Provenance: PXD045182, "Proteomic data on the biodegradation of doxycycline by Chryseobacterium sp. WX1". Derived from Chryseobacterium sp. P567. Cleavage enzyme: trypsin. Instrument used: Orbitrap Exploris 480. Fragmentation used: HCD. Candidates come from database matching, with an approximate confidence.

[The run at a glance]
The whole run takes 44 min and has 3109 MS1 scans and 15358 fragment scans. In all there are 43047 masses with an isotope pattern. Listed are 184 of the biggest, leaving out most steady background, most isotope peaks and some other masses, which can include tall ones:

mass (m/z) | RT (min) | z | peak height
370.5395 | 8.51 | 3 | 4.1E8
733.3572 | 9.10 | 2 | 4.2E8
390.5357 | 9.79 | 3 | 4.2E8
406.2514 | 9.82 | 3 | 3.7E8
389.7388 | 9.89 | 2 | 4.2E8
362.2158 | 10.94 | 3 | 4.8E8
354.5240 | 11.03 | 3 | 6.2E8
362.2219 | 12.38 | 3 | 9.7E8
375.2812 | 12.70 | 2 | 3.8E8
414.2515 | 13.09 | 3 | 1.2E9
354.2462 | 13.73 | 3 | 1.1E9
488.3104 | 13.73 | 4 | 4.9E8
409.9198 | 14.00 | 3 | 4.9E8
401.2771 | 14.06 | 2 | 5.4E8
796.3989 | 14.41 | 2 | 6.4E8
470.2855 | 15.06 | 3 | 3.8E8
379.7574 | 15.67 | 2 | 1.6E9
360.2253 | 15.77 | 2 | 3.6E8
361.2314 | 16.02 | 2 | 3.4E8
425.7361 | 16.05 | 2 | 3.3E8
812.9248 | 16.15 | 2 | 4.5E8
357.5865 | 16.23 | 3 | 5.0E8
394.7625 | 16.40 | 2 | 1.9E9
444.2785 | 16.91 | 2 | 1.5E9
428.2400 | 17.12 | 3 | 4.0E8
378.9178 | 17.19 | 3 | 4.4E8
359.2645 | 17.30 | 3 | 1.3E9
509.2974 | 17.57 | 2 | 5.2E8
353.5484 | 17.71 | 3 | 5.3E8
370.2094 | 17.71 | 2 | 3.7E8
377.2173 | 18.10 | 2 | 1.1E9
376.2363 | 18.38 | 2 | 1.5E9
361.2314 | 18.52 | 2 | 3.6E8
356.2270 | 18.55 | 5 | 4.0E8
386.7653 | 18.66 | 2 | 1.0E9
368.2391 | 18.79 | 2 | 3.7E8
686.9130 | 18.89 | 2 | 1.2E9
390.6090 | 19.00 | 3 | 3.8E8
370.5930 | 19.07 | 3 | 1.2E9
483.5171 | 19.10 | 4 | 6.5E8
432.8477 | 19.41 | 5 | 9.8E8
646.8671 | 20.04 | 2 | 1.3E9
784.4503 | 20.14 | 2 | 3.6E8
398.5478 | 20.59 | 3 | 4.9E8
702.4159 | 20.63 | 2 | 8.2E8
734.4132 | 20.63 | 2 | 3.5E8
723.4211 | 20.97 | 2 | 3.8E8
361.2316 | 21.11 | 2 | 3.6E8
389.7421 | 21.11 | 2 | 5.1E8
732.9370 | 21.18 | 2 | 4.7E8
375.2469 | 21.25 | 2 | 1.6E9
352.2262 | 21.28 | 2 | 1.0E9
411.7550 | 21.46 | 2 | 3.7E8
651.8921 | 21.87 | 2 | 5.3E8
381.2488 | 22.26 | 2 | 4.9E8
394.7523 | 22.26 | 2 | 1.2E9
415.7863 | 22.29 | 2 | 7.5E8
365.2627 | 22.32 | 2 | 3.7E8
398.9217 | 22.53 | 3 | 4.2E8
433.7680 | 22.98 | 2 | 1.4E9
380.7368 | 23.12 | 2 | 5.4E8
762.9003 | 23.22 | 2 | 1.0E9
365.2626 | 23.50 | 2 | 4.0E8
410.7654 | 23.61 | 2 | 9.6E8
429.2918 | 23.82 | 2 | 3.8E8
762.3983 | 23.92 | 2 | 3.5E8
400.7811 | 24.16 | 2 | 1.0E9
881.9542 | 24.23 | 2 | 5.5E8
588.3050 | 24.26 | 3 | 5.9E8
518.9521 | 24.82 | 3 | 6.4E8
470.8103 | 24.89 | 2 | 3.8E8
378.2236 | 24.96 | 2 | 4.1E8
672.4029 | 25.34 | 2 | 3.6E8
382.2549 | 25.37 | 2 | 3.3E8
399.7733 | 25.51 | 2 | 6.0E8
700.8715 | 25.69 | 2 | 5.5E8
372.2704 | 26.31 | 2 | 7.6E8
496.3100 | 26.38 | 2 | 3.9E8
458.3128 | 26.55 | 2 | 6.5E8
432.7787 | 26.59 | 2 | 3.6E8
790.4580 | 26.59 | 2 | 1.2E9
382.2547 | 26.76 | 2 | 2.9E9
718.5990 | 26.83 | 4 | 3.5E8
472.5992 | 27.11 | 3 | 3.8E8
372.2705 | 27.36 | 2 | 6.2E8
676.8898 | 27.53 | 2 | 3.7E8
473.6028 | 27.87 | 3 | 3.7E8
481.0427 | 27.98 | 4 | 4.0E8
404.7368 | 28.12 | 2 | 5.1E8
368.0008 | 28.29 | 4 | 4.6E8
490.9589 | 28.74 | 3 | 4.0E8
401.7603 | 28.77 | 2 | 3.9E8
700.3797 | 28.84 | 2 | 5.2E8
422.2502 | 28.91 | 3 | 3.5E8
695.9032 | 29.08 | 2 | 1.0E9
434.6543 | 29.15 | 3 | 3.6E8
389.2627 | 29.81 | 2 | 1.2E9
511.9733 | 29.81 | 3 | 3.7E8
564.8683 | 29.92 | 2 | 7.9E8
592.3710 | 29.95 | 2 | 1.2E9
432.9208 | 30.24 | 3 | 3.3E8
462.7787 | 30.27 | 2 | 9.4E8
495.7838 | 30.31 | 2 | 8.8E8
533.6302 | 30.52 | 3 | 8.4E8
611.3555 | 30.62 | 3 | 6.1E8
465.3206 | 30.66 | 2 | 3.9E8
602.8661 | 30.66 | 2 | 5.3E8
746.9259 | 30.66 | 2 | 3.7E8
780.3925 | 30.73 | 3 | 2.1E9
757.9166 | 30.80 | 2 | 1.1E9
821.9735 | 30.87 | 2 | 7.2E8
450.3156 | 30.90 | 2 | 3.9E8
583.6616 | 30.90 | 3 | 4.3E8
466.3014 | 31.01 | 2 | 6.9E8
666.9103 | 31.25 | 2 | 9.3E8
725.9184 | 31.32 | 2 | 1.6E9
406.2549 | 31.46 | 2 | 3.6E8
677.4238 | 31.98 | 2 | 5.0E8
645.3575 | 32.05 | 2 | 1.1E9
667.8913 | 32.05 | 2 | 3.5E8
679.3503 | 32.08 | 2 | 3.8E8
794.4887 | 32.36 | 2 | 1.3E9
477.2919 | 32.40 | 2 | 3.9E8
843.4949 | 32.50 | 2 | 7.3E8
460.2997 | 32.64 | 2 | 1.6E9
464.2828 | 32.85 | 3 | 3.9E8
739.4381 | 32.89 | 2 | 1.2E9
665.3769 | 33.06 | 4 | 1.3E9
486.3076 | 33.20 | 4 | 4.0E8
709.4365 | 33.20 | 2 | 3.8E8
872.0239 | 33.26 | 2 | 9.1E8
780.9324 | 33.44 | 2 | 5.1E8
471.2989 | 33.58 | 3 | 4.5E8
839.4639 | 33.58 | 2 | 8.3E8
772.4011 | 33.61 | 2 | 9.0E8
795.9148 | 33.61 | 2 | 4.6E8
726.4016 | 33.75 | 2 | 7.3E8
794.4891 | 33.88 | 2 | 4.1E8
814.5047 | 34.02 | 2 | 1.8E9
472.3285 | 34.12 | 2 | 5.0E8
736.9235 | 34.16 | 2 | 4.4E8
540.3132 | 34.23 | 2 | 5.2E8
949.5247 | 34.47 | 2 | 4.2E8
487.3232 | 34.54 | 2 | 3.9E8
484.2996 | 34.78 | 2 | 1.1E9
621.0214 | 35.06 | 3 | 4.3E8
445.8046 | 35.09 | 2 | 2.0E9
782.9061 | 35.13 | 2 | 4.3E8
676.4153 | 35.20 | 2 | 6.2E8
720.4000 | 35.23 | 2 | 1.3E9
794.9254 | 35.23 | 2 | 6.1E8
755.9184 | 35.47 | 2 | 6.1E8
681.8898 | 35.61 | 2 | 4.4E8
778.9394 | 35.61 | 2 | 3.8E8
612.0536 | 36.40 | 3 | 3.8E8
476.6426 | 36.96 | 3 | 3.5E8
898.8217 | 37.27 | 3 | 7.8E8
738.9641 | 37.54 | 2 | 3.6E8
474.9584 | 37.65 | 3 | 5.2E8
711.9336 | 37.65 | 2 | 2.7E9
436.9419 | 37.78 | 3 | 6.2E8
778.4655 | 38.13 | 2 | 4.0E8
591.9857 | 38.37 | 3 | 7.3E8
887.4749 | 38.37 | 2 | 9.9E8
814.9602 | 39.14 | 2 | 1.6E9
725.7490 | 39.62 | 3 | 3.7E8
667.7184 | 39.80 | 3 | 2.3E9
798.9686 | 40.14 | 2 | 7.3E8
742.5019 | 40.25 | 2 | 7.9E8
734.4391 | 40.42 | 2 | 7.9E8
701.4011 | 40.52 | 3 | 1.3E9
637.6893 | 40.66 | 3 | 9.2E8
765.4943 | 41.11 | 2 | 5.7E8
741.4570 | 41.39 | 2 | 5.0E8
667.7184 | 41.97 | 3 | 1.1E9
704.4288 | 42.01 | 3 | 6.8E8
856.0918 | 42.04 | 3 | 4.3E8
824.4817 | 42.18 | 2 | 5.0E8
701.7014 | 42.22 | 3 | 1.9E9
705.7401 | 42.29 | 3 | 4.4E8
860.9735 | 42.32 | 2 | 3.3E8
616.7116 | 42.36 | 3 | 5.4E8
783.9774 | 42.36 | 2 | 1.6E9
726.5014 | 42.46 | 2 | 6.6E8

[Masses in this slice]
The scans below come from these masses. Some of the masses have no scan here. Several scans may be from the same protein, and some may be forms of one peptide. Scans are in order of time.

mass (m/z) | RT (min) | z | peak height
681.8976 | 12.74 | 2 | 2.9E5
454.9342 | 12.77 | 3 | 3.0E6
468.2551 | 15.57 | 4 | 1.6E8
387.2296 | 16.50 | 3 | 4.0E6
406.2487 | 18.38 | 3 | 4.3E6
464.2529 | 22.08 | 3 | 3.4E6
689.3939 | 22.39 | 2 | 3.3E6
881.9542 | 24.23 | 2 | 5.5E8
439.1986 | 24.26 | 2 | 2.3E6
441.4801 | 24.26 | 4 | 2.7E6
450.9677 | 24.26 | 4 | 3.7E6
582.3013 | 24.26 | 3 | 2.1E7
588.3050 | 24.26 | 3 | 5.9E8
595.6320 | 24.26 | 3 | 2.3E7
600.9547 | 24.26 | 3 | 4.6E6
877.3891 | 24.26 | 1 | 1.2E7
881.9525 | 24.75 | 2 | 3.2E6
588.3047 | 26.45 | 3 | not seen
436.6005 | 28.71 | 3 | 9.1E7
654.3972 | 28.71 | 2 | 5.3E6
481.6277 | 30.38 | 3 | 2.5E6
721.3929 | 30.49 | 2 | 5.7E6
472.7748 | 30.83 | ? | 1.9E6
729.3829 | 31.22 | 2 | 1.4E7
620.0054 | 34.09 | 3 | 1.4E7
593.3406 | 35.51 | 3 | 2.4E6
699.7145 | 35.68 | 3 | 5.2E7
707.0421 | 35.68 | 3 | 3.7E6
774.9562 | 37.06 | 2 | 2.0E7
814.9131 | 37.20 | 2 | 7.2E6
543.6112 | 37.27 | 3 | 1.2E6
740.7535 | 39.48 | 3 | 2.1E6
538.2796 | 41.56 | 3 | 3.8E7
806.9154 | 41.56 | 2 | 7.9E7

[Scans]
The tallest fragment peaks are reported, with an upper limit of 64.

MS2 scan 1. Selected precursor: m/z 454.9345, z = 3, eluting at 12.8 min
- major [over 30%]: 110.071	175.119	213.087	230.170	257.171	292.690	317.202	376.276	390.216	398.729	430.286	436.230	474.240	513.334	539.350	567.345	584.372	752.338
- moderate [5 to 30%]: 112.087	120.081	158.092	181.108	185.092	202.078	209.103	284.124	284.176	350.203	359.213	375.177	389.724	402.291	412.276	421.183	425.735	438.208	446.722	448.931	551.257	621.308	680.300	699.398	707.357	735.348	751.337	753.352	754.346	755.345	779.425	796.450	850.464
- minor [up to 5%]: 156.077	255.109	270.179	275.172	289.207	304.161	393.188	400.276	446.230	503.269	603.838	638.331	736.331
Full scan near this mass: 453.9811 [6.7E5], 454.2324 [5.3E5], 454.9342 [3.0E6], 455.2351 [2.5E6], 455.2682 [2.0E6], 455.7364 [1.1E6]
Peak annotations:
376.276	y1
513.334	y2
257.171	y2²⁺
584.372	y3
292.690	y3²⁺
699.398	y4
350.203	y4²⁺
796.450	y5
398.729	y5²⁺
317.202	b1
430.286	b2
567.345	b3
284.176	b3²⁺
779.425	b5
390.216	b5²⁺
850.464	b6
425.735	b6²⁺
389.724	y5-H2O²⁺
412.276	b2-H2O
275.172	b3-H2O²⁺
289.207	a1
402.291	a2
539.350	a3
448.931	precursor-H2O³⁺
181.108	int(AH-CO)
185.092	int(PD-CO)
209.103	int(AH)
213.087	int(PD)
284.124	int(PDA)
421.183	int(HPDA)
110.071	Imm-H
230.170	intact tag
Best candidate: (+229.16)-SIHPDAHK(+229.16) (prob. 0.99)
Source protein: AEC family transporter (EG352_22245, A0AAD1DX66, Chryseobacterium indologenes)

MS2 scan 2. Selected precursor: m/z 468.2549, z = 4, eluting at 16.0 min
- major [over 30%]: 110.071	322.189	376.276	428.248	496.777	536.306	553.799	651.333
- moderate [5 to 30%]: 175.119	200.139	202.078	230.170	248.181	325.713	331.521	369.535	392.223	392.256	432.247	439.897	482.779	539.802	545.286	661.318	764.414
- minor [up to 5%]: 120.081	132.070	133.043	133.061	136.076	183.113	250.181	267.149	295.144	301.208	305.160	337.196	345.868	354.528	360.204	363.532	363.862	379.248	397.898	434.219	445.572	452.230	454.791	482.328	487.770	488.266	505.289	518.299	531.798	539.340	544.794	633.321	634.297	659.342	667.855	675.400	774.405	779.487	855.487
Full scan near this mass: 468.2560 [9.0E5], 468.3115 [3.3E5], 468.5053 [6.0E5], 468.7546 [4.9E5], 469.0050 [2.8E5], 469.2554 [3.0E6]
Peak annotations:
376.276	y1
536.306	y2
651.333	y3
764.414	y4
250.181	b2²⁺
855.487	b6
428.248	b6²⁺
496.777	b7²⁺
331.521	b7³⁺
553.799	b8²⁺
369.535	b8³⁺
667.855	b10²⁺
445.572	b10³⁺
518.299	y2-H2O
633.321	y3-H2O
482.328	b2-NH3
487.770	b7-H2O²⁺
488.266	b7-NH3²⁺
544.794	b8-H2O²⁺
545.286	b8-NH3²⁺
659.342	b10-NH3²⁺
110.071	Imm-H
133.043	Imm-C(cam)
230.170	intact tag
Best candidate: (+229.16)-LRPGSDHNIDC(+57.02)K(+229.16) (prob. 0.99)
Source protein: Alkylphosphonate utilization protein (EG352_20080, A0AAD0YVL2, Chryseobacterium indologenes)

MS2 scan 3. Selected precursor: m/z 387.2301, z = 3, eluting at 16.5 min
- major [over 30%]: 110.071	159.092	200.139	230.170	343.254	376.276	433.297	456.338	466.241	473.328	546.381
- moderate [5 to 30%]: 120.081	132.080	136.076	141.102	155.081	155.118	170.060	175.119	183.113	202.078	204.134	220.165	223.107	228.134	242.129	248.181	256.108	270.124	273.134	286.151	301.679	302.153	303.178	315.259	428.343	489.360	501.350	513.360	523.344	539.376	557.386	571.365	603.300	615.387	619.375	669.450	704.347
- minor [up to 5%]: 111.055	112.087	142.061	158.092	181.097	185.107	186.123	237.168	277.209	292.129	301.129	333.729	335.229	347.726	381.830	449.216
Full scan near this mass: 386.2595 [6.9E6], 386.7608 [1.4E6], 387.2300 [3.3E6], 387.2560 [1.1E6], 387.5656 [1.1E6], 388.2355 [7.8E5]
Peak annotations:
175.119	y1
303.178	y2
466.241	y3
603.300	y4
302.153	y4²⁺
704.347	y5
343.254	b1
456.338	b2
557.386	b3
347.726	b4²⁺
158.092	y1-NH3
286.151	y2-NH3
449.216	y3-NH3
539.376	b3-H2O
315.259	a1
428.343	a2
110.071	Imm-H
112.087	Imm-R-NH3
136.076	Imm-Y
230.170	intact tag
Best candidate: (+229.16)-LITHYQR (prob. 0.99)
Source protein: Fe-S cluster assembly ATPase SufC (sufC, A0A411DRM2, Chryseobacterium indologenes)

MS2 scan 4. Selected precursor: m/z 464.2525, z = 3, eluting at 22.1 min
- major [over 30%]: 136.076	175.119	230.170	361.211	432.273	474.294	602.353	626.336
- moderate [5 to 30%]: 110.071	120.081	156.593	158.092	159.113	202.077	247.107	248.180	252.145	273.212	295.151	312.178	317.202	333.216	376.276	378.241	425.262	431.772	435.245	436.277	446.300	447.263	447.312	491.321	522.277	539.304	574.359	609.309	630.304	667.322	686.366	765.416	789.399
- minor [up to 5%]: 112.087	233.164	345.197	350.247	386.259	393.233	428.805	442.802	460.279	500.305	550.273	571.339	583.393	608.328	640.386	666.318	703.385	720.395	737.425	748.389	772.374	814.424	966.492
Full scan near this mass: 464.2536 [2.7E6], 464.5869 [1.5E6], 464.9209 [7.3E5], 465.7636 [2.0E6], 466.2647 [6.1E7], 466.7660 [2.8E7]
Peak annotations:
175.119	y1
312.178	y2
156.593	y2²⁺
425.262	y3
539.304	y4
626.336	y5
789.399	y6
361.211	b1
474.294	b2
602.353	b3
765.416	b4
966.492	b6
158.092	y1-NH3
295.151	y2-NH3
522.277	y4-NH3
608.328	y5-H2O
609.309	y5-NH3
772.374	y6-NH3
748.389	b4-NH3
333.216	a1
446.300	a2
574.359	a3
737.425	a4
110.071	Imm-H
112.087	Imm-R-NH3
136.076	Imm-Y
230.170	intact tag
Best candidate: (+229.16)-MLQYSNIHR (prob. 0.99)
Source protein: Glutamyl-tRNA reductase (hemA, A0A411DRM1, Chryseobacterium indologenes)

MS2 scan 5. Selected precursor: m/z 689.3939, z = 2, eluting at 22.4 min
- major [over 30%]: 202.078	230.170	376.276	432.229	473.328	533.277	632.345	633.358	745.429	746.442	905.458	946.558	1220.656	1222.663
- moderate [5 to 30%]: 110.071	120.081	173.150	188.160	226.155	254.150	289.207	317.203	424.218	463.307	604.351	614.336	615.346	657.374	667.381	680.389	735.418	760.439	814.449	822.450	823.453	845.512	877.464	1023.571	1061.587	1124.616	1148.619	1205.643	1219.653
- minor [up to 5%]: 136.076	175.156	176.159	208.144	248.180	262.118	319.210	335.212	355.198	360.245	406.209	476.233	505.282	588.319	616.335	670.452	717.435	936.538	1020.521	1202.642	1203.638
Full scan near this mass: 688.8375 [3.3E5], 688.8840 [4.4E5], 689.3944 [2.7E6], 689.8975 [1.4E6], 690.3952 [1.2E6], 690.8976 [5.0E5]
Peak annotations:
376.276	y1
473.328	y2
633.358	y3
746.442	y4
845.512	y5
946.558	y6
1061.587	y7
317.203	b1
432.229	b2
533.277	b3
632.345	b4
745.429	b5
905.458	b6
615.346	y3-H2O
616.335	y3-NH3
614.336	b4-H2O
289.207	a1
505.282	a3
604.351	a4
717.435	a5
877.464	a6
680.389	precursor-H2O²⁺
230.170	intact tag
Best candidate: (+229.16)-SDTVLC(+57.02)PK(+229.16) (prob. 0.50); alternatively (+229.16)-SDTVIC(+57.02)PK(+229.16) (prob. 0.50)
The I/L forms fit the peaks equally well.
Source protein: Alkylphosphonate utilization protein (EG352_20080, A0AAD0YVL2, Chryseobacterium indologenes)

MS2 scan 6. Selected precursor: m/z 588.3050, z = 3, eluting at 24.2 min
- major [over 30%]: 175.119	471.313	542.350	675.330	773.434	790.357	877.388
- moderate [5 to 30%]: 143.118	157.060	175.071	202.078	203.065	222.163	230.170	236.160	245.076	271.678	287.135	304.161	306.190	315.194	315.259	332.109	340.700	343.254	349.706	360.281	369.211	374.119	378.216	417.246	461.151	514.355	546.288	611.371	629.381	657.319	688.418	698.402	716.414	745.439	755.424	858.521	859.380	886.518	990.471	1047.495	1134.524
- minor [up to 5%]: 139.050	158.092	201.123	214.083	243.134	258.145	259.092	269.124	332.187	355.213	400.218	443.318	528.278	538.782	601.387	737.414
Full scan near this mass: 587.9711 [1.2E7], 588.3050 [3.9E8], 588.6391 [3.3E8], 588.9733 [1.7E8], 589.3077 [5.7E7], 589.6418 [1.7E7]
Peak annotations:
175.119	y1
304.161	y2
417.246	y3
546.288	y4
675.330	y5
790.357	y6
877.388	y7
990.471	y8
1047.495	y9
1134.524	y10
343.254	b1
471.313	b2
542.350	b3
629.381	b4
716.414	b5
773.434	b6
886.518	b7
158.092	y1-NH3
287.135	y2-NH3
400.218	y3-NH3
528.278	y4-H2O
657.319	y5-H2O
859.380	y7-H2O
611.371	b4-H2O
698.402	b5-H2O
755.424	b6-H2O
315.259	a1
443.318	a2
514.355	a3
601.387	a4
688.418	a5
745.439	a6
858.521	a7
157.060	int(SS-H2O)
175.071	int(SS)
201.123	int(LS)
203.065	int(SD)
243.134	int(EI)
245.076	int(DE)
258.145	int(SGL)
259.092	int(EE)
332.109	int(SDE)
374.119	int(DEE)
461.151	int(SDEE)
230.170	intact tag
Best candidate: (+229.16)-IQASSGLSDEEIER (prob. 0.99)
Source protein: Chaperone protein DnaK (dnaK, A0A411DJJ7, Chryseobacterium indologenes)

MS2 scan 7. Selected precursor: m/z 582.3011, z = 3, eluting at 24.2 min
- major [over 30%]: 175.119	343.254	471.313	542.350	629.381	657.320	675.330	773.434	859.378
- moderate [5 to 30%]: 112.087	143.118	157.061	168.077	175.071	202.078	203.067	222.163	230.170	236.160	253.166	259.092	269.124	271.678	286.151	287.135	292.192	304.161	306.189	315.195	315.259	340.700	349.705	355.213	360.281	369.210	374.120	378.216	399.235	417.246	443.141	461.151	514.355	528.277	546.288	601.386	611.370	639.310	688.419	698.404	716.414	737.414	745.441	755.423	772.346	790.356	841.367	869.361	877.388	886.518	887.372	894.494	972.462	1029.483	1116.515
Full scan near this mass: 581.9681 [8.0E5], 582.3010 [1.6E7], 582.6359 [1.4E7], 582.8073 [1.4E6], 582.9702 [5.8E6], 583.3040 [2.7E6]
Peak annotations:
175.119	y1
304.161	y2
417.246	y3
546.288	y4
675.330	y5
790.356	y6
859.378	y7
972.462	y8
1029.483	y9
1116.515	y10
343.254	b1
471.313	b2
542.350	b3
629.381	b4
716.414	b5
773.434	b6
886.518	b7
286.151	y2-H2O
287.135	y2-NH3
399.235	y3-H2O
528.277	y4-H2O
657.320	y5-H2O
772.346	y6-H2O
841.367	y7-H2O
611.370	b4-H2O
698.404	b5-H2O
755.423	b6-H2O
315.259	a1
514.355	a3
601.386	a4
688.419	a5
745.441	a6
157.061	int(SS-H2O)
175.071	int(SS)
259.092	int(EE)
374.120	int(DEE)
443.141	int(S(-18.01)DEE)
112.087	Imm-R-NH3
230.170	intact tag
Best candidate: (+229.16)-IQASSGLS(-18.01)DEEIER (prob. 0.45); alternatively (+229.16)-IQASSGLSDE(-18.01)EIER (prob. 0.25); alternatively (+229.16)-IQASSGLSD(-18.01)EEIER (prob. 0.10); alternatively (+229.16)-IQASSGLSDEE(-18.01)IER (prob. 0.05)
These differ only in where the modification sits.
Source protein: Chaperone protein DnaK (dnaK, A0A411DJJ7, Chryseobacterium indologenes)

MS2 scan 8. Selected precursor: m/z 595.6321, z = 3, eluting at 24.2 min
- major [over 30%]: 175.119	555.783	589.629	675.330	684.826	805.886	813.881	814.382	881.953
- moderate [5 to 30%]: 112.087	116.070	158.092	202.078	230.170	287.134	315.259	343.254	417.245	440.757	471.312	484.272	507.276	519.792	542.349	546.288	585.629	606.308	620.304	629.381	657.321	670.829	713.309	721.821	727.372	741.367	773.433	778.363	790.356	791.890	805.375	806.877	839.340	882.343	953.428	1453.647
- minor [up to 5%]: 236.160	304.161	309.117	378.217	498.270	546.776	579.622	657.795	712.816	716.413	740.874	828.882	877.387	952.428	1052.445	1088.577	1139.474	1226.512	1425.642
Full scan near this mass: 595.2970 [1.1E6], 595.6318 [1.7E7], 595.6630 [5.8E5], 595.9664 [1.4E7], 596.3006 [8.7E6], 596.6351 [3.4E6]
Peak annotations: nothing assigned
Best candidate: no peptide assigned

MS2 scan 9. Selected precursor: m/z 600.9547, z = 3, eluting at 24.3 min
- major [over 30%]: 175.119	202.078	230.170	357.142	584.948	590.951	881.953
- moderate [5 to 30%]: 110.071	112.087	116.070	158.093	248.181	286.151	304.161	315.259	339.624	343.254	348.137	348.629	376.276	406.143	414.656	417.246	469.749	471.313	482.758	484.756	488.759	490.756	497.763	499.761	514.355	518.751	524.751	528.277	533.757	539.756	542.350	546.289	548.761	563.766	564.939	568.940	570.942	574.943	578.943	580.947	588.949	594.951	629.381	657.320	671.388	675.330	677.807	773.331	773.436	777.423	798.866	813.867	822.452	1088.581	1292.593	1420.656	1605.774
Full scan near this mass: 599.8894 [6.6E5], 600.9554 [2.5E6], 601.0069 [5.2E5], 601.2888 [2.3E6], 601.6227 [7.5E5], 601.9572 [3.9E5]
Relative to scan 6, the neutral mass is about 37.95 Da heavier. Shared peaks include scan 6's b2, b3, b4, b6, y1, y2, y3 and y4.
Peak annotations:
175.119	y1
304.161	y2
417.246	y3
546.289	y4
357.142	y5²⁺
414.656	y6²⁺
343.254	b1
471.313	b2
542.350	b3
629.381	b4
773.436	b6
1088.581	b9
158.093	y1-NH3
286.151	y2-H2O
528.277	y4-H2O
348.137	y5-H2O²⁺
348.629	y5-NH3²⁺
406.143	y6-NH3²⁺
315.259	a1
514.355	a3
594.951	precursor-H2O³⁺
112.087	Imm-R-NH3
230.170	intact tag
Best candidate: (+229.16)-IQASSGLSDEEIER with a calcium ion in place of two protons (+37.947 Da); the site is not settled (prob. 0.90)
Source protein: Chaperone protein DnaK (dnaK, A0A411DJJ7, Chryseobacterium indologenes)

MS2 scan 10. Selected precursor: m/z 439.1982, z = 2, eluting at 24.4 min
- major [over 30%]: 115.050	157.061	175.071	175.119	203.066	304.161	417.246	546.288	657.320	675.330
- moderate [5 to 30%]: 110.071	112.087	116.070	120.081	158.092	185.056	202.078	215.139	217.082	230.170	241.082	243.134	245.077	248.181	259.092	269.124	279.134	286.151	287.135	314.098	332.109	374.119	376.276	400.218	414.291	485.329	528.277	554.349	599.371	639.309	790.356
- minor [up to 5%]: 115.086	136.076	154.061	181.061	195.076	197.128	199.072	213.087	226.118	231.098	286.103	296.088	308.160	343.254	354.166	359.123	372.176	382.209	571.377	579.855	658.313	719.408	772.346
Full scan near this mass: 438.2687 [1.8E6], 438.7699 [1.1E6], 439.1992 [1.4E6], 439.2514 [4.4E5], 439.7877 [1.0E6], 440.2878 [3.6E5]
Compared with scan 6, this peptide measures about 885.51 Da lighter. The peaks in common include that scan's y1, y2, y3, y4, y5 and y6.
Peak annotations:
175.119	y1
304.161	y2
417.246	y3
546.288	y4
675.330	y5
790.356	y6
203.066	b2
332.109	b3
158.092	y1-NH3
286.151	y2-H2O
287.135	y2-NH3
400.218	y3-NH3
528.277	y4-H2O
657.320	y5-H2O
772.346	y6-H2O
185.056	b2-H2O
314.098	b3-H2O
175.071	a2
215.139	int(EI-CO)
217.082	int(DE-CO)
231.098	int(EE-CO)
241.082	int(EE-H2O)
243.134	int(EI)
245.077	int(DE)
259.092	int(EE)
354.166	int(EEI-H2O)
372.176	int(EEI)
374.119	int(DEE)
112.087	Imm-R-NH3
Best candidate: SDEEIER (prob. 0.99)
Source protein: Chaperone protein DnaK (dnaK, A0A411DJJ7, Chryseobacterium indologenes)

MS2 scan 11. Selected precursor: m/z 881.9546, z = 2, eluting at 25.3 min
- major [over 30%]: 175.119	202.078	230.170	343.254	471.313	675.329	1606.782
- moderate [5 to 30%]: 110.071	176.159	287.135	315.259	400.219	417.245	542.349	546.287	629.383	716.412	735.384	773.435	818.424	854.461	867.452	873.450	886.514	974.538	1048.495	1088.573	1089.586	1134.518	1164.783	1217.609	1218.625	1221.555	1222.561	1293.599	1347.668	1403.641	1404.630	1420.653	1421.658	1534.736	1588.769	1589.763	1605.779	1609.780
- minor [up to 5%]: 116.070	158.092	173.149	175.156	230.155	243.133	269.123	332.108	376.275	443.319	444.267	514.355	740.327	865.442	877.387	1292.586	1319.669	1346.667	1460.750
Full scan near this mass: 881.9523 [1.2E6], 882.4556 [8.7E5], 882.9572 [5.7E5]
The same neutral mass as scan 6, at another charge. Recurring here: that scan's b6, b7, y1, y3, y4, y5, y7 and y10.
Peak annotations:
175.119	y1
417.245	y3
546.287	y4
675.329	y5
877.387	y7
1134.518	y10
1221.555	y11
1292.586	y12
1420.653	y13
343.254	b1
471.313	b2
542.349	b3
629.383	b4
716.412	b5
773.435	b6
886.514	b7
1088.573	b9
1217.609	b10
1346.667	b11
1588.769	b13
158.092	y1-NH3
287.135	y2-NH3
400.219	y3-NH3
1403.641	y13-NH3
315.259	a1
443.319	a2
514.355	a3
873.450	precursor-NH3²⁺
243.133	int(EI)
332.108	int(SDE)
230.170	intact tag
1589.763	b13+i
Best candidate: (+229.16)-IQASSGLSDEEIER (prob. 0.99)
Source protein: Chaperone protein DnaK (dnaK, A0A411DJJ7, Chryseobacterium indologenes)

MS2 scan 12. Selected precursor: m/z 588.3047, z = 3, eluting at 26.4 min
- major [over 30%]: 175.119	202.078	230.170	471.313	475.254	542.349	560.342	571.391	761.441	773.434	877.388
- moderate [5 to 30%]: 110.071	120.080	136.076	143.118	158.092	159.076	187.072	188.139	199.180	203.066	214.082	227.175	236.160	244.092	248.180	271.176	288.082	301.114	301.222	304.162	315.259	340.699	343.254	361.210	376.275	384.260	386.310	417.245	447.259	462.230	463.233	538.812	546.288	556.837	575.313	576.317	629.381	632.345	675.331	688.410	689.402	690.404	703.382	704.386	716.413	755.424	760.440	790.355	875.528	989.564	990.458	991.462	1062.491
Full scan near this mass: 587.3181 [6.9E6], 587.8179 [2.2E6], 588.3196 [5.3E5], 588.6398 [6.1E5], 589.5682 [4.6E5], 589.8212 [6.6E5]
The same precursor as scan 6, but 2 min later. The peaks in common include that scan's b6, y1, y2, y3, y4, y5, y6 and y7.
Peak annotations:
175.119	y1
304.162	y2
417.245	y3
546.288	y4
675.331	y5
790.355	y6
877.388	y7
343.254	b1
471.313	b2
542.349	b3
629.381	b4
716.413	b5
773.434	b6
158.092	y1-NH3
755.424	b6-H2O
315.259	a1
230.170	intact tag
Best candidate: (+229.16)-IQASSGLSDEEIER (prob. 0.99)
Source protein: Chaperone protein DnaK (dnaK, A0A411DJJ7, Chryseobacterium indologenes)

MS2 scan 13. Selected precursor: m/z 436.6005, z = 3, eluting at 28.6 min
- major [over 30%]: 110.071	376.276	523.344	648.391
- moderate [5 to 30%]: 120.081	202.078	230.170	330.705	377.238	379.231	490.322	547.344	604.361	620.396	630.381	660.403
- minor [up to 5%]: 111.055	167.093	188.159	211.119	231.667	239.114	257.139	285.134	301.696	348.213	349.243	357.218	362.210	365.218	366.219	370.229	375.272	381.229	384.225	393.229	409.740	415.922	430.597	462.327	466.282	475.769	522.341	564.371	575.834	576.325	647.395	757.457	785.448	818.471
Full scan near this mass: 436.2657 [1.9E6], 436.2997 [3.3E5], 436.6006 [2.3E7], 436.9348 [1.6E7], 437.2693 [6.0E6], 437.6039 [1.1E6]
Peak annotations:
376.276	y1
523.344	y2
660.403	y3
330.705	y3²⁺
381.229	y4²⁺
818.471	y5
409.740	y5²⁺
466.282	y6²⁺
377.238	b1
490.322	b2
547.344	b3
648.391	b4
785.448	b5
393.229	b5²⁺
630.381	b4-H2O
384.225	b5-H2O²⁺
349.243	a1
462.327	a2
620.396	a4
757.457	a5
430.597	precursor-H2O³⁺
211.119	int(TH-CO)
239.114	int(TH)
257.139	int(HF-CO)
285.134	int(HF)
110.071	Imm-H
120.081	Imm-F
230.170	intact tag
Best candidate: (+229.16)-FIGTHFK(+229.16) (prob. 0.99)
Source protein: Chaperone protein DnaK (dnaK, A0A411DJJ7, Chryseobacterium indologenes)

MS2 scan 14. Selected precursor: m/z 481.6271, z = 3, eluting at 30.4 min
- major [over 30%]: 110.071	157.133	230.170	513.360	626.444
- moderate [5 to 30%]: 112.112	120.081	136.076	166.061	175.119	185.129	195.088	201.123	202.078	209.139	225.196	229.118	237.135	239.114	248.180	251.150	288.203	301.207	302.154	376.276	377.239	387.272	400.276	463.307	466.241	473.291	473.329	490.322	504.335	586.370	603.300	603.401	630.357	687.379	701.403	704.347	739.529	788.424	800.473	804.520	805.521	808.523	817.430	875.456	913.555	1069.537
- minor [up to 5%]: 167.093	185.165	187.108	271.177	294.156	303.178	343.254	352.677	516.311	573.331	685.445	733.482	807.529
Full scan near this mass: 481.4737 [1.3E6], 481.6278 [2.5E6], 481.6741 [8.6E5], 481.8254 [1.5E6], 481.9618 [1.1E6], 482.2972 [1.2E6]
Compared with scan 3, the neutral mass is about 283.19 Da heavier. Shared peaks include that scan's y1, y2, y3, y4, y4²⁺ and y5. Moved by the same mass: that scan's b1 to 626.444 (b4 here), b2 to 739.529 (b5 here).
Peak annotations:
175.119	y1
303.178	y2
466.241	y3
603.300	y4
302.154	y4²⁺
704.347	y5
352.677	y5²⁺
817.430	y6
301.207	b1
400.276	b2
513.360	b3
626.444	b4
739.529	b5
239.114	int(TH)
110.071	Imm-H
136.076	Imm-Y
230.170	intact tag
Best candidate: (+229.16)-AVLLITHYQR (prob. 0.99)
Source protein: Fe-S cluster assembly ATPase SufC (sufC, A0A411DRM2, Chryseobacterium indologenes)

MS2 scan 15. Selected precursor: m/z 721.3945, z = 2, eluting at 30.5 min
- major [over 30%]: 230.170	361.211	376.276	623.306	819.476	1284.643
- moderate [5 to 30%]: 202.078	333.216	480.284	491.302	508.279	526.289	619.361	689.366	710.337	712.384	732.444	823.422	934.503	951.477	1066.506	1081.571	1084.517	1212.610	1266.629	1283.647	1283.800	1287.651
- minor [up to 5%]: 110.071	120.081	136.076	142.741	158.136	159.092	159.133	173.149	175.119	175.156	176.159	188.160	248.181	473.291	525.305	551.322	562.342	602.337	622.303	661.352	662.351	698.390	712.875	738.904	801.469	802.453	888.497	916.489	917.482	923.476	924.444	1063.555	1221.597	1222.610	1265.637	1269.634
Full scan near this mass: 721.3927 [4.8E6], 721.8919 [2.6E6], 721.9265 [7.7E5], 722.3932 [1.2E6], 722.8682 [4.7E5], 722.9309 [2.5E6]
Peak annotations:
376.276	y1
491.302	y2
619.361	y3
732.444	y4
819.476	y5
934.503	y6
1081.571	y7
361.211	b1
508.279	b2
623.306	b3
710.337	b4
823.422	b5
951.477	b6
1066.506	b7
473.291	y2-H2O
602.337	y3-NH3
801.469	y5-H2O
802.453	y5-NH3
916.489	y6-H2O
917.482	y6-NH3
1063.555	y7-H2O
333.216	a1
480.284	a2
712.384	precursor-H2O²⁺
712.875	precursor-NH3²⁺
120.081	Imm-F
230.170	intact tag
Best candidate: (+229.16)-MFN(+0.98)SLQDK(+229.16) (prob. 0.99)
Source protein: Signal recognition particle protein (ffh, A0A411DI84, Chryseobacterium indologenes)

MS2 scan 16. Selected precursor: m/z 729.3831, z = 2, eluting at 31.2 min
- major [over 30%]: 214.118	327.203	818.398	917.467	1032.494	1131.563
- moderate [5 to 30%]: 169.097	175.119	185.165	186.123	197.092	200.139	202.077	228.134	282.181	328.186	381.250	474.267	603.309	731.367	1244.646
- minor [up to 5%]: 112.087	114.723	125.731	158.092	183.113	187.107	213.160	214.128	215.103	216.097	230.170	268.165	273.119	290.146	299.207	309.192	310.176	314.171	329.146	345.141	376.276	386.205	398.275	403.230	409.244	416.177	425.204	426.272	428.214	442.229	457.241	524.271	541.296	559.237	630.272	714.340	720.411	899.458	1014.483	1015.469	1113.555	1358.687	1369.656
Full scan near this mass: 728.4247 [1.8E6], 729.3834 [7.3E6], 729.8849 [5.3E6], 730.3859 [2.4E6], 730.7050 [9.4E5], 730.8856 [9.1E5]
Peak annotations:
175.119	y1
290.146	y2
403.230	y3
474.267	y4
603.309	y5
731.367	y6
818.398	y7
917.467	y8
1032.494	y9
1131.563	y10
1244.646	y11
1358.687	y12
214.118	b2
327.203	b3
426.272	b4
541.296	b5
158.092	y1-NH3
273.119	y2-NH3
386.205	y3-NH3
457.241	y4-NH3
714.340	y6-NH3
899.458	y8-H2O
1014.483	y9-H2O
1015.469	y9-NH3
1113.555	y10-H2O
197.092	b2-NH3
309.192	b3-H2O
310.176	b3-NH3
409.244	b4-NH3
524.271	b5-NH3
186.123	a2
299.207	a3
398.275	a4
169.097	int(VS-H2O)
185.165	int(LV-CO)
187.107	int(VS)
200.139	int(NL-CO)
213.160	int(LV)
215.103	int(VD)
216.097	int(SQ)
228.134	int(NL)
314.171	int(VDV)
328.186	int(LVD)
329.146	int(QEA)
345.141	int(SQE)
416.177	int(SQEA)
442.229	int(NLVD)
112.087	Imm-R-NH3
Best candidate: VNLVDVSQEALDR (prob. 0.99)
Source protein: 3-hydroxybutyryl-CoA dehydrogenase (EU348_10325, A0A411DMF8, Chryseobacterium indologenes)

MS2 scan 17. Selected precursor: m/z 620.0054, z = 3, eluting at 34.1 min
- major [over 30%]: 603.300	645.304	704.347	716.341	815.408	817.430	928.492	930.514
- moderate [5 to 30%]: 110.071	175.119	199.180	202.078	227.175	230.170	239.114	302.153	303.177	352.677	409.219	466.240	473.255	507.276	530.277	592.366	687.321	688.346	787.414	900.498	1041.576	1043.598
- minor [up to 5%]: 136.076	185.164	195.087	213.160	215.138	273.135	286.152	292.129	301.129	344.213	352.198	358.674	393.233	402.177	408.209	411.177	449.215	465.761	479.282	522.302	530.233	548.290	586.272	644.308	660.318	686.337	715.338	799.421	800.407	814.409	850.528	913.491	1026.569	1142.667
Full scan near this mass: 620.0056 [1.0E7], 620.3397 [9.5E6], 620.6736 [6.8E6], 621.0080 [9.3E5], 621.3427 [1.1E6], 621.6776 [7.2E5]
Relative to scan 14, the neutral mass is about 415.13 Da heavier. Shared peaks include scan 14's y1, y2, y3, y4, y4²⁺, y5, y5²⁺ and y6. Shifted by that mass: that scan's b1 to 716.341 (b5 here), b2 to 815.408 (b6 here), b3 to 928.492 (b7 here), b4 to 1041.576 (b8 here).
Peak annotations:
175.119	y1
303.177	y2
466.240	y3
603.300	y4
302.153	y4²⁺
704.347	y5
352.677	y5²⁺
817.430	y6
409.219	y6²⁺
930.514	y7
465.761	y7²⁺
1043.598	y8
522.302	y8²⁺
1142.667	y9
344.213	b1
473.255	b2
530.277	b3
645.304	b4
716.341	b5
815.408	b6
928.492	b7
1041.576	b8
286.152	y2-NH3
449.215	y3-NH3
586.272	y4-NH3
686.337	y5-H2O
687.321	y5-NH3
799.421	y6-H2O
800.407	y6-NH3
913.491	y7-NH3
1026.569	y8-NH3
688.346	a5
787.414	a6
900.498	a7
185.164	int(VL-CO)
199.180	int(LL-CO)
213.160	int(VL)
215.138	int(IT)
227.175	int(LL)
239.114	int(TH)
273.135	int(HY-CO)
292.129	int(YQ)
301.129	int(HY)
352.198	int(ITH)
402.177	int(THY)
530.233	int(THYQ)
110.071	Imm-H
136.076	Imm-Y
230.170	intact tag
Best candidate: (+229.16)-NEGN(+0.98)AVLLITHYQR (prob. 0.99)
Source protein: Fe-S cluster assembly ATPase SufC (sufC, A0A411DRM2, Chryseobacterium indologenes)

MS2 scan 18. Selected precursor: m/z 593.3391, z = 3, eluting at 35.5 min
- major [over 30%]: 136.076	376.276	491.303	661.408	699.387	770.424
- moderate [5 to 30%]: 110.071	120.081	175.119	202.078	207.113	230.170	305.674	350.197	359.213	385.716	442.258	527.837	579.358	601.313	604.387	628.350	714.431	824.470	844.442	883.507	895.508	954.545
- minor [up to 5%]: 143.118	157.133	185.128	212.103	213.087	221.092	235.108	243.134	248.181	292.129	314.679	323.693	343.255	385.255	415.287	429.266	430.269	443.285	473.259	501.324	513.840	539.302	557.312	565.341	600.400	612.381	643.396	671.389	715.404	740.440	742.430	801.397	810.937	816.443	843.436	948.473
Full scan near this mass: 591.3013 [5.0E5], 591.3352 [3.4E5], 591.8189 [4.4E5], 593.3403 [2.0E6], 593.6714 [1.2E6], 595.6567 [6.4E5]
Peak annotations:
376.276	y1
491.303	y2
604.387	y3
661.408	y4
824.470	y5
895.508	y6
359.213	b1
557.312	b3
628.350	b4
699.387	b5
770.424	b6
883.507	b7
954.545	b8
643.396	y4-H2O
539.302	b3-H2O
671.389	a5
742.430	a6
157.133	int(AL-CO)
185.128	int(AL)
207.113	int(AY-CO)
221.092	int(YG)
235.108	int(AY)
292.129	int(AYG)
136.076	Imm-Y
230.170	intact tag
Best candidate: (+229.16)-EPTAAALAYGLDK(+229.16) (prob. 0.99)
Source protein: Chaperone protein DnaK (dnaK, A0A411DJJ7, Chryseobacterium indologenes)

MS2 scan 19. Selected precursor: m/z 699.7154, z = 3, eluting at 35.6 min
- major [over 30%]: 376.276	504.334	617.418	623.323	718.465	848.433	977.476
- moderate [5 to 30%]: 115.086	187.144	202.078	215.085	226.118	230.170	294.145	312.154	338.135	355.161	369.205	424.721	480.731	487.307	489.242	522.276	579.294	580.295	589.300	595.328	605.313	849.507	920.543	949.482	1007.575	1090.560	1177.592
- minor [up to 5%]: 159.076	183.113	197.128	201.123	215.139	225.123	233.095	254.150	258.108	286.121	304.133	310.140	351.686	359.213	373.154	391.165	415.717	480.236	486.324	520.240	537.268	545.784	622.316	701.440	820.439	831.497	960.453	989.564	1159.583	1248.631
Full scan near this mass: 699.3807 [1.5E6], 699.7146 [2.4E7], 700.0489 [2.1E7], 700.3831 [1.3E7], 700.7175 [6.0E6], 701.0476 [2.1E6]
Peak annotations:
376.276	y1
504.334	y2
617.418	y3
718.465	y4
849.507	y5
920.543	y6
1007.575	y7
359.213	b1
522.276	b2
623.323	b3
848.433	b5
977.476	b6
1090.560	b7
1177.592	b8
1248.631	b9
486.324	y2-H2O
487.307	y2-NH3
701.440	y4-NH3
831.497	y5-H2O
989.564	y7-H2O
605.313	b3-H2O
960.453	b6-NH3
1159.583	b8-H2O
595.328	a3
820.439	a5
949.482	a6
159.076	int(SA)
183.113	int(IS-H2O)
187.144	int(TL-CO)
197.128	int(TL-H2O)
201.123	int(IS)
215.085	int(MT-H2O)
215.139	int(TL)
226.118	int(PQ)
233.095	int(MT)
258.108	int(QE)
286.121	int(AMT-H2O)
304.133	int(AMT)
355.161	int(PQE)
391.165	int(SAMT)
230.170	intact tag
Best candidate: (+229.16)-EYTPQEISAMTLQK(+229.16) (prob. 0.99)
Source protein: Chaperone protein DnaK (dnaK, A0A411DJJ7, Chryseobacterium indologenes)

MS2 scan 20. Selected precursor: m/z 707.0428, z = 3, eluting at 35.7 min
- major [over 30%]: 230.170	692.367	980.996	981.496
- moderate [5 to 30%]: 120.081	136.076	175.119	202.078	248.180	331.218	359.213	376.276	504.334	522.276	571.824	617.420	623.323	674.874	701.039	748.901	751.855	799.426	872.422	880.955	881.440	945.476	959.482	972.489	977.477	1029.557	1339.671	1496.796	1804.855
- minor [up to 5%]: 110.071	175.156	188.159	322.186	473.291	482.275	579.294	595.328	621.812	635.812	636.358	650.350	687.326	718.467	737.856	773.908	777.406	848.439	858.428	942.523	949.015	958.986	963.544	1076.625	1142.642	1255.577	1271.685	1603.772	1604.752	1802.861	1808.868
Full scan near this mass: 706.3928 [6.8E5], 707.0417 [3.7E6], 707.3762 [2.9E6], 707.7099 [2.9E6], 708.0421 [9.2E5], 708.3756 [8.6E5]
Peak annotations: nothing assigned
Best candidate: unassigned

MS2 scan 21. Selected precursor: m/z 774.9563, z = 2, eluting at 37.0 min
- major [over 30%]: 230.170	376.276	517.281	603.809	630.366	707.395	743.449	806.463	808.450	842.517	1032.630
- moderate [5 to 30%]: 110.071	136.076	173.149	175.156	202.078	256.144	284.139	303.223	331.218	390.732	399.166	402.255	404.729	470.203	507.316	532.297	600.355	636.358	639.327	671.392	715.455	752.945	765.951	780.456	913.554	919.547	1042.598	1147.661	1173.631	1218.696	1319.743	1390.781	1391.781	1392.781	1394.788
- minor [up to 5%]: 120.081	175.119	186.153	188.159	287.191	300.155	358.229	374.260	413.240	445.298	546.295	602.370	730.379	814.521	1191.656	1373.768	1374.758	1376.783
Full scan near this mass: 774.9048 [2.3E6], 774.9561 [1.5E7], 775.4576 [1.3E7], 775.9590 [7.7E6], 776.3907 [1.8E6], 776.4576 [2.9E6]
Peak annotations:
376.276	y1
507.316	y2
636.358	y3
707.395	y4
806.463	y5
919.547	y6
1032.630	y7
1147.661	y8
1218.696	y9
331.218	b1
402.255	b2
517.281	b3
630.366	b4
743.449	b5
842.517	b6
913.554	b7
1042.598	b8
1173.631	b9
303.223	a1
374.260	a2
602.370	a4
715.455	a5
814.521	a6
765.951	precursor-H2O²⁺
300.155	int(ADL)
413.240	int(ADLL)
230.170	intact tag
Best candidate: (+229.16)-TADLLVAEMK(+229.16) (prob. 0.99)
Source protein: Glutathione hydrolase proenzyme (ggt, A0AAD0YZQ9, Chryseobacterium indologenes)

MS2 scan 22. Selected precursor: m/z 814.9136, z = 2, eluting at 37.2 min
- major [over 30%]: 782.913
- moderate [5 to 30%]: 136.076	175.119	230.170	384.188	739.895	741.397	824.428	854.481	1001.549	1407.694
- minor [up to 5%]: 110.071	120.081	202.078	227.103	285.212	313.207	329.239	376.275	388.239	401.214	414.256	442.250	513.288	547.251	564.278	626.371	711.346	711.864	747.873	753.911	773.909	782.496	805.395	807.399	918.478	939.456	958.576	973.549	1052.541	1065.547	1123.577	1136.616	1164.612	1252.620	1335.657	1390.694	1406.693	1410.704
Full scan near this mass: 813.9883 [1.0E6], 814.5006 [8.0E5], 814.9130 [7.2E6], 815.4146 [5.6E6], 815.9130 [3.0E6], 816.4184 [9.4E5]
Peak annotations:
175.119	y1
401.214	y3
564.278	y4
711.346	y5
824.428	y6
939.456	y7
1052.541	y8
1123.577	y9
1252.620	y10
805.395	b5
918.478	b6
1065.547	b7
384.188	y3-NH3
547.251	y4-NH3
807.399	y6-NH3
442.250	b2-CH4SO
513.288	b3-CH4SO
626.371	b4-CH4SO
741.397	b5-CH4SO
854.481	b6-CH4SO
1001.549	b7-CH4SO
1164.612	b8-CH4SO
782.913	precursor-CH4SO²⁺
120.081	Imm-F
136.076	Imm-Y
230.170	intact tag
Best candidate: (+229.16)-M(+15.99)EALDLFYPER (prob. 0.99)
Source protein: Signal recognition particle protein (ffh, A0A411DI84, Chryseobacterium indologenes)

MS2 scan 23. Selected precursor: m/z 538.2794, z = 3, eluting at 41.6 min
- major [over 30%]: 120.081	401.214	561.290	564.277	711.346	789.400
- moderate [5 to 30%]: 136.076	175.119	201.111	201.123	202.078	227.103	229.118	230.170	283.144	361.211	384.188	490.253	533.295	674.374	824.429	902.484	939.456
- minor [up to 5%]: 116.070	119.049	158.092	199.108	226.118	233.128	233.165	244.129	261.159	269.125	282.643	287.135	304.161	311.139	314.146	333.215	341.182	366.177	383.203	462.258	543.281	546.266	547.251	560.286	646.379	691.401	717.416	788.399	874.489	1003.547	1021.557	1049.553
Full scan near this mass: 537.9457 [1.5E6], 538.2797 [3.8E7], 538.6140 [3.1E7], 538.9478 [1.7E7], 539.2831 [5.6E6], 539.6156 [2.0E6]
Compared with scan 22, the neutral mass is about 16.00 Da lighter. Shared peaks include scan 22's y1, y3, y4, y5, y6 and y7. Shifted by that mass: that scan's b5 to 789.400, b6 to 902.484, b7 to 1049.553.
Peak annotations:
175.119	y1
304.161	y2
401.214	y3
201.111	y3²⁺
564.277	y4
282.643	y4²⁺
711.346	y5
824.429	y6
939.456	y7
361.211	b1
490.253	b2
561.290	b3
674.374	b4
789.400	b5
902.484	b6
1049.553	b7
158.092	y1-NH3
287.135	y2-NH3
383.203	y3-H2O
384.188	y3-NH3
546.266	y4-H2O
547.251	y4-NH3
543.281	b3-H2O
333.215	a1
462.258	a2
533.295	a3
646.379	a4
874.489	a6
1021.557	a7
199.108	int(PE-CO)
201.123	int(LD-CO)
227.103	int(PE)
229.118	int(LD)
233.165	int(LF-CO)
261.159	int(LF)
283.144	int(FY-CO)
311.139	int(FY)
120.081	Imm-F
136.076	Imm-Y
230.170	intact tag
Best candidate: (+229.16)-MEALDLFYPER (prob. 0.99)
Source protein: Signal recognition particle protein (ffh, A0A411DI84, Chryseobacterium indologenes)

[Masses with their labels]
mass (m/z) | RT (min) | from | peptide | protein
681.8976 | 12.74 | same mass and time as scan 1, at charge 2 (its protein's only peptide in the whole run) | (+229.16)-SIHPDAHK(+229.16) | AEC family transporter (A0AAD1DX66) (rests on one peptide)
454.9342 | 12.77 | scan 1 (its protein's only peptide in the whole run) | (+229.16)-SIHPDAHK(+229.16) | AEC family transporter (A0AAD1DX66) (rests on one peptide)
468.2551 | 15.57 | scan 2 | (+229.16)-LRPGSDHNIDC(+57.02)K(+229.16) | Alkylphosphonate utilization protein (A0AAD0YVL2)
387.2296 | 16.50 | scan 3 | (+229.16)-LITHYQR | sufC
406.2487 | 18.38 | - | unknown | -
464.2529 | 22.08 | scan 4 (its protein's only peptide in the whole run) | (+229.16)-MLQYSNIHR | hemA (rests on one peptide)
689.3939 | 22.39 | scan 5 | (+229.16)-SDTVLC(+57.02)PK(+229.16) (I or L uncertain) | Alkylphosphonate utilization protein (A0AAD0YVL2)
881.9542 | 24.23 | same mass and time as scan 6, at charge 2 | (+229.16)-IQASSGLSDEEIER | dnaK
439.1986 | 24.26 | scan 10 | SDEEIER | dnaK
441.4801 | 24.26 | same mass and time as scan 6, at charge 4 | (+229.16)-IQASSGLSDEEIER | dnaK
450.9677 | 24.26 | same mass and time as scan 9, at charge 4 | (+229.16)-IQASSGLSDEEIER with a calcium ion in place of two protons (+37.947 Da) (unlocalised) | dnaK
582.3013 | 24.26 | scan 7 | (+229.16)-IQASSGLS(-18.01)DEEIER (site uncertain) | dnaK
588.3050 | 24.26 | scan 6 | (+229.16)-IQASSGLSDEEIER | dnaK
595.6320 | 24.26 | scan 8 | unknown | -
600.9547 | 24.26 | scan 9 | (+229.16)-IQASSGLSDEEIER with a calcium ion in place of two protons (+37.947 Da) (unlocalised) | dnaK
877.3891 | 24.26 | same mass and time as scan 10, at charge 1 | SDEEIER | dnaK
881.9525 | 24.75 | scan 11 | (+229.16)-IQASSGLSDEEIER | dnaK
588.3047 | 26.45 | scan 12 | (+229.16)-IQASSGLSDEEIER | dnaK
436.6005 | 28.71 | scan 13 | (+229.16)-FIGTHFK(+229.16) | dnaK
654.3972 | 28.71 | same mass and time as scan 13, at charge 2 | (+229.16)-FIGTHFK(+229.16) | dnaK
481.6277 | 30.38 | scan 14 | (+229.16)-AVLLITHYQR | sufC
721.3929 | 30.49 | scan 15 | (+229.16)-MFN(+0.98)SLQDK(+229.16) | ffh
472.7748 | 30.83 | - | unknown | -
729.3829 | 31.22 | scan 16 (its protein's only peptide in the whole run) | VNLVDVSQEALDR | 3-hydroxybutyryl-CoA dehydrogenase (A0A411DMF8) (rests on one peptide)
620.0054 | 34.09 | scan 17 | (+229.16)-NEGN(+0.98)AVLLITHYQR | sufC
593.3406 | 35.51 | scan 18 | (+229.16)-EPTAAALAYGLDK(+229.16) | dnaK
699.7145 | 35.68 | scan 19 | (+229.16)-EYTPQEISAMTLQK(+229.16) | dnaK
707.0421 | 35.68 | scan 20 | unknown | -
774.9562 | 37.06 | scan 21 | (+229.16)-TADLLVAEMK(+229.16) | ggt
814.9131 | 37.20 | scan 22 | (+229.16)-M(+15.99)EALDLFYPER | ffh
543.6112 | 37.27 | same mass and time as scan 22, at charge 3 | (+229.16)-M(+15.99)EALDLFYPER | ffh
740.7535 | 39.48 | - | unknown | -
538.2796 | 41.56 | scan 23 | (+229.16)-MEALDLFYPER | ffh
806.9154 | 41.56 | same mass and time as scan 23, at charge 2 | (+229.16)-MEALDLFYPER | ffh

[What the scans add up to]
- Scans 2 and 5: 2 peptides of Alkylphosphonate utilization protein (EG352_20080, A0AAD0YVL2, Chryseobacterium indologenes). These scans cover residues 2-9 and 86-97 of its 114 residues.
- Scans 3, 14 and 17: 3 peptides of Fe-S cluster assembly ATPase SufC (sufC, A0A411DRM2, Chryseobacterium indologenes). These scans cover residues 194-207 of its 247 residues.
- Scans 6, 7, 9, 10, 11, 12, 13, 18 and 19: 5 peptides of Chaperone protein DnaK (dnaK, A0A411DJJ7, Chryseobacterium indologenes). These scans cover residues 72-78, 107-120, 169-181 and 495-508 of its 632 residues.
- Scans 15, 22 and 23: 2 peptides of Signal recognition particle protein (ffh, A0A411DI84, Chryseobacterium indologenes). These scans cover residues 1-8 and 278-288 of its 453 residues.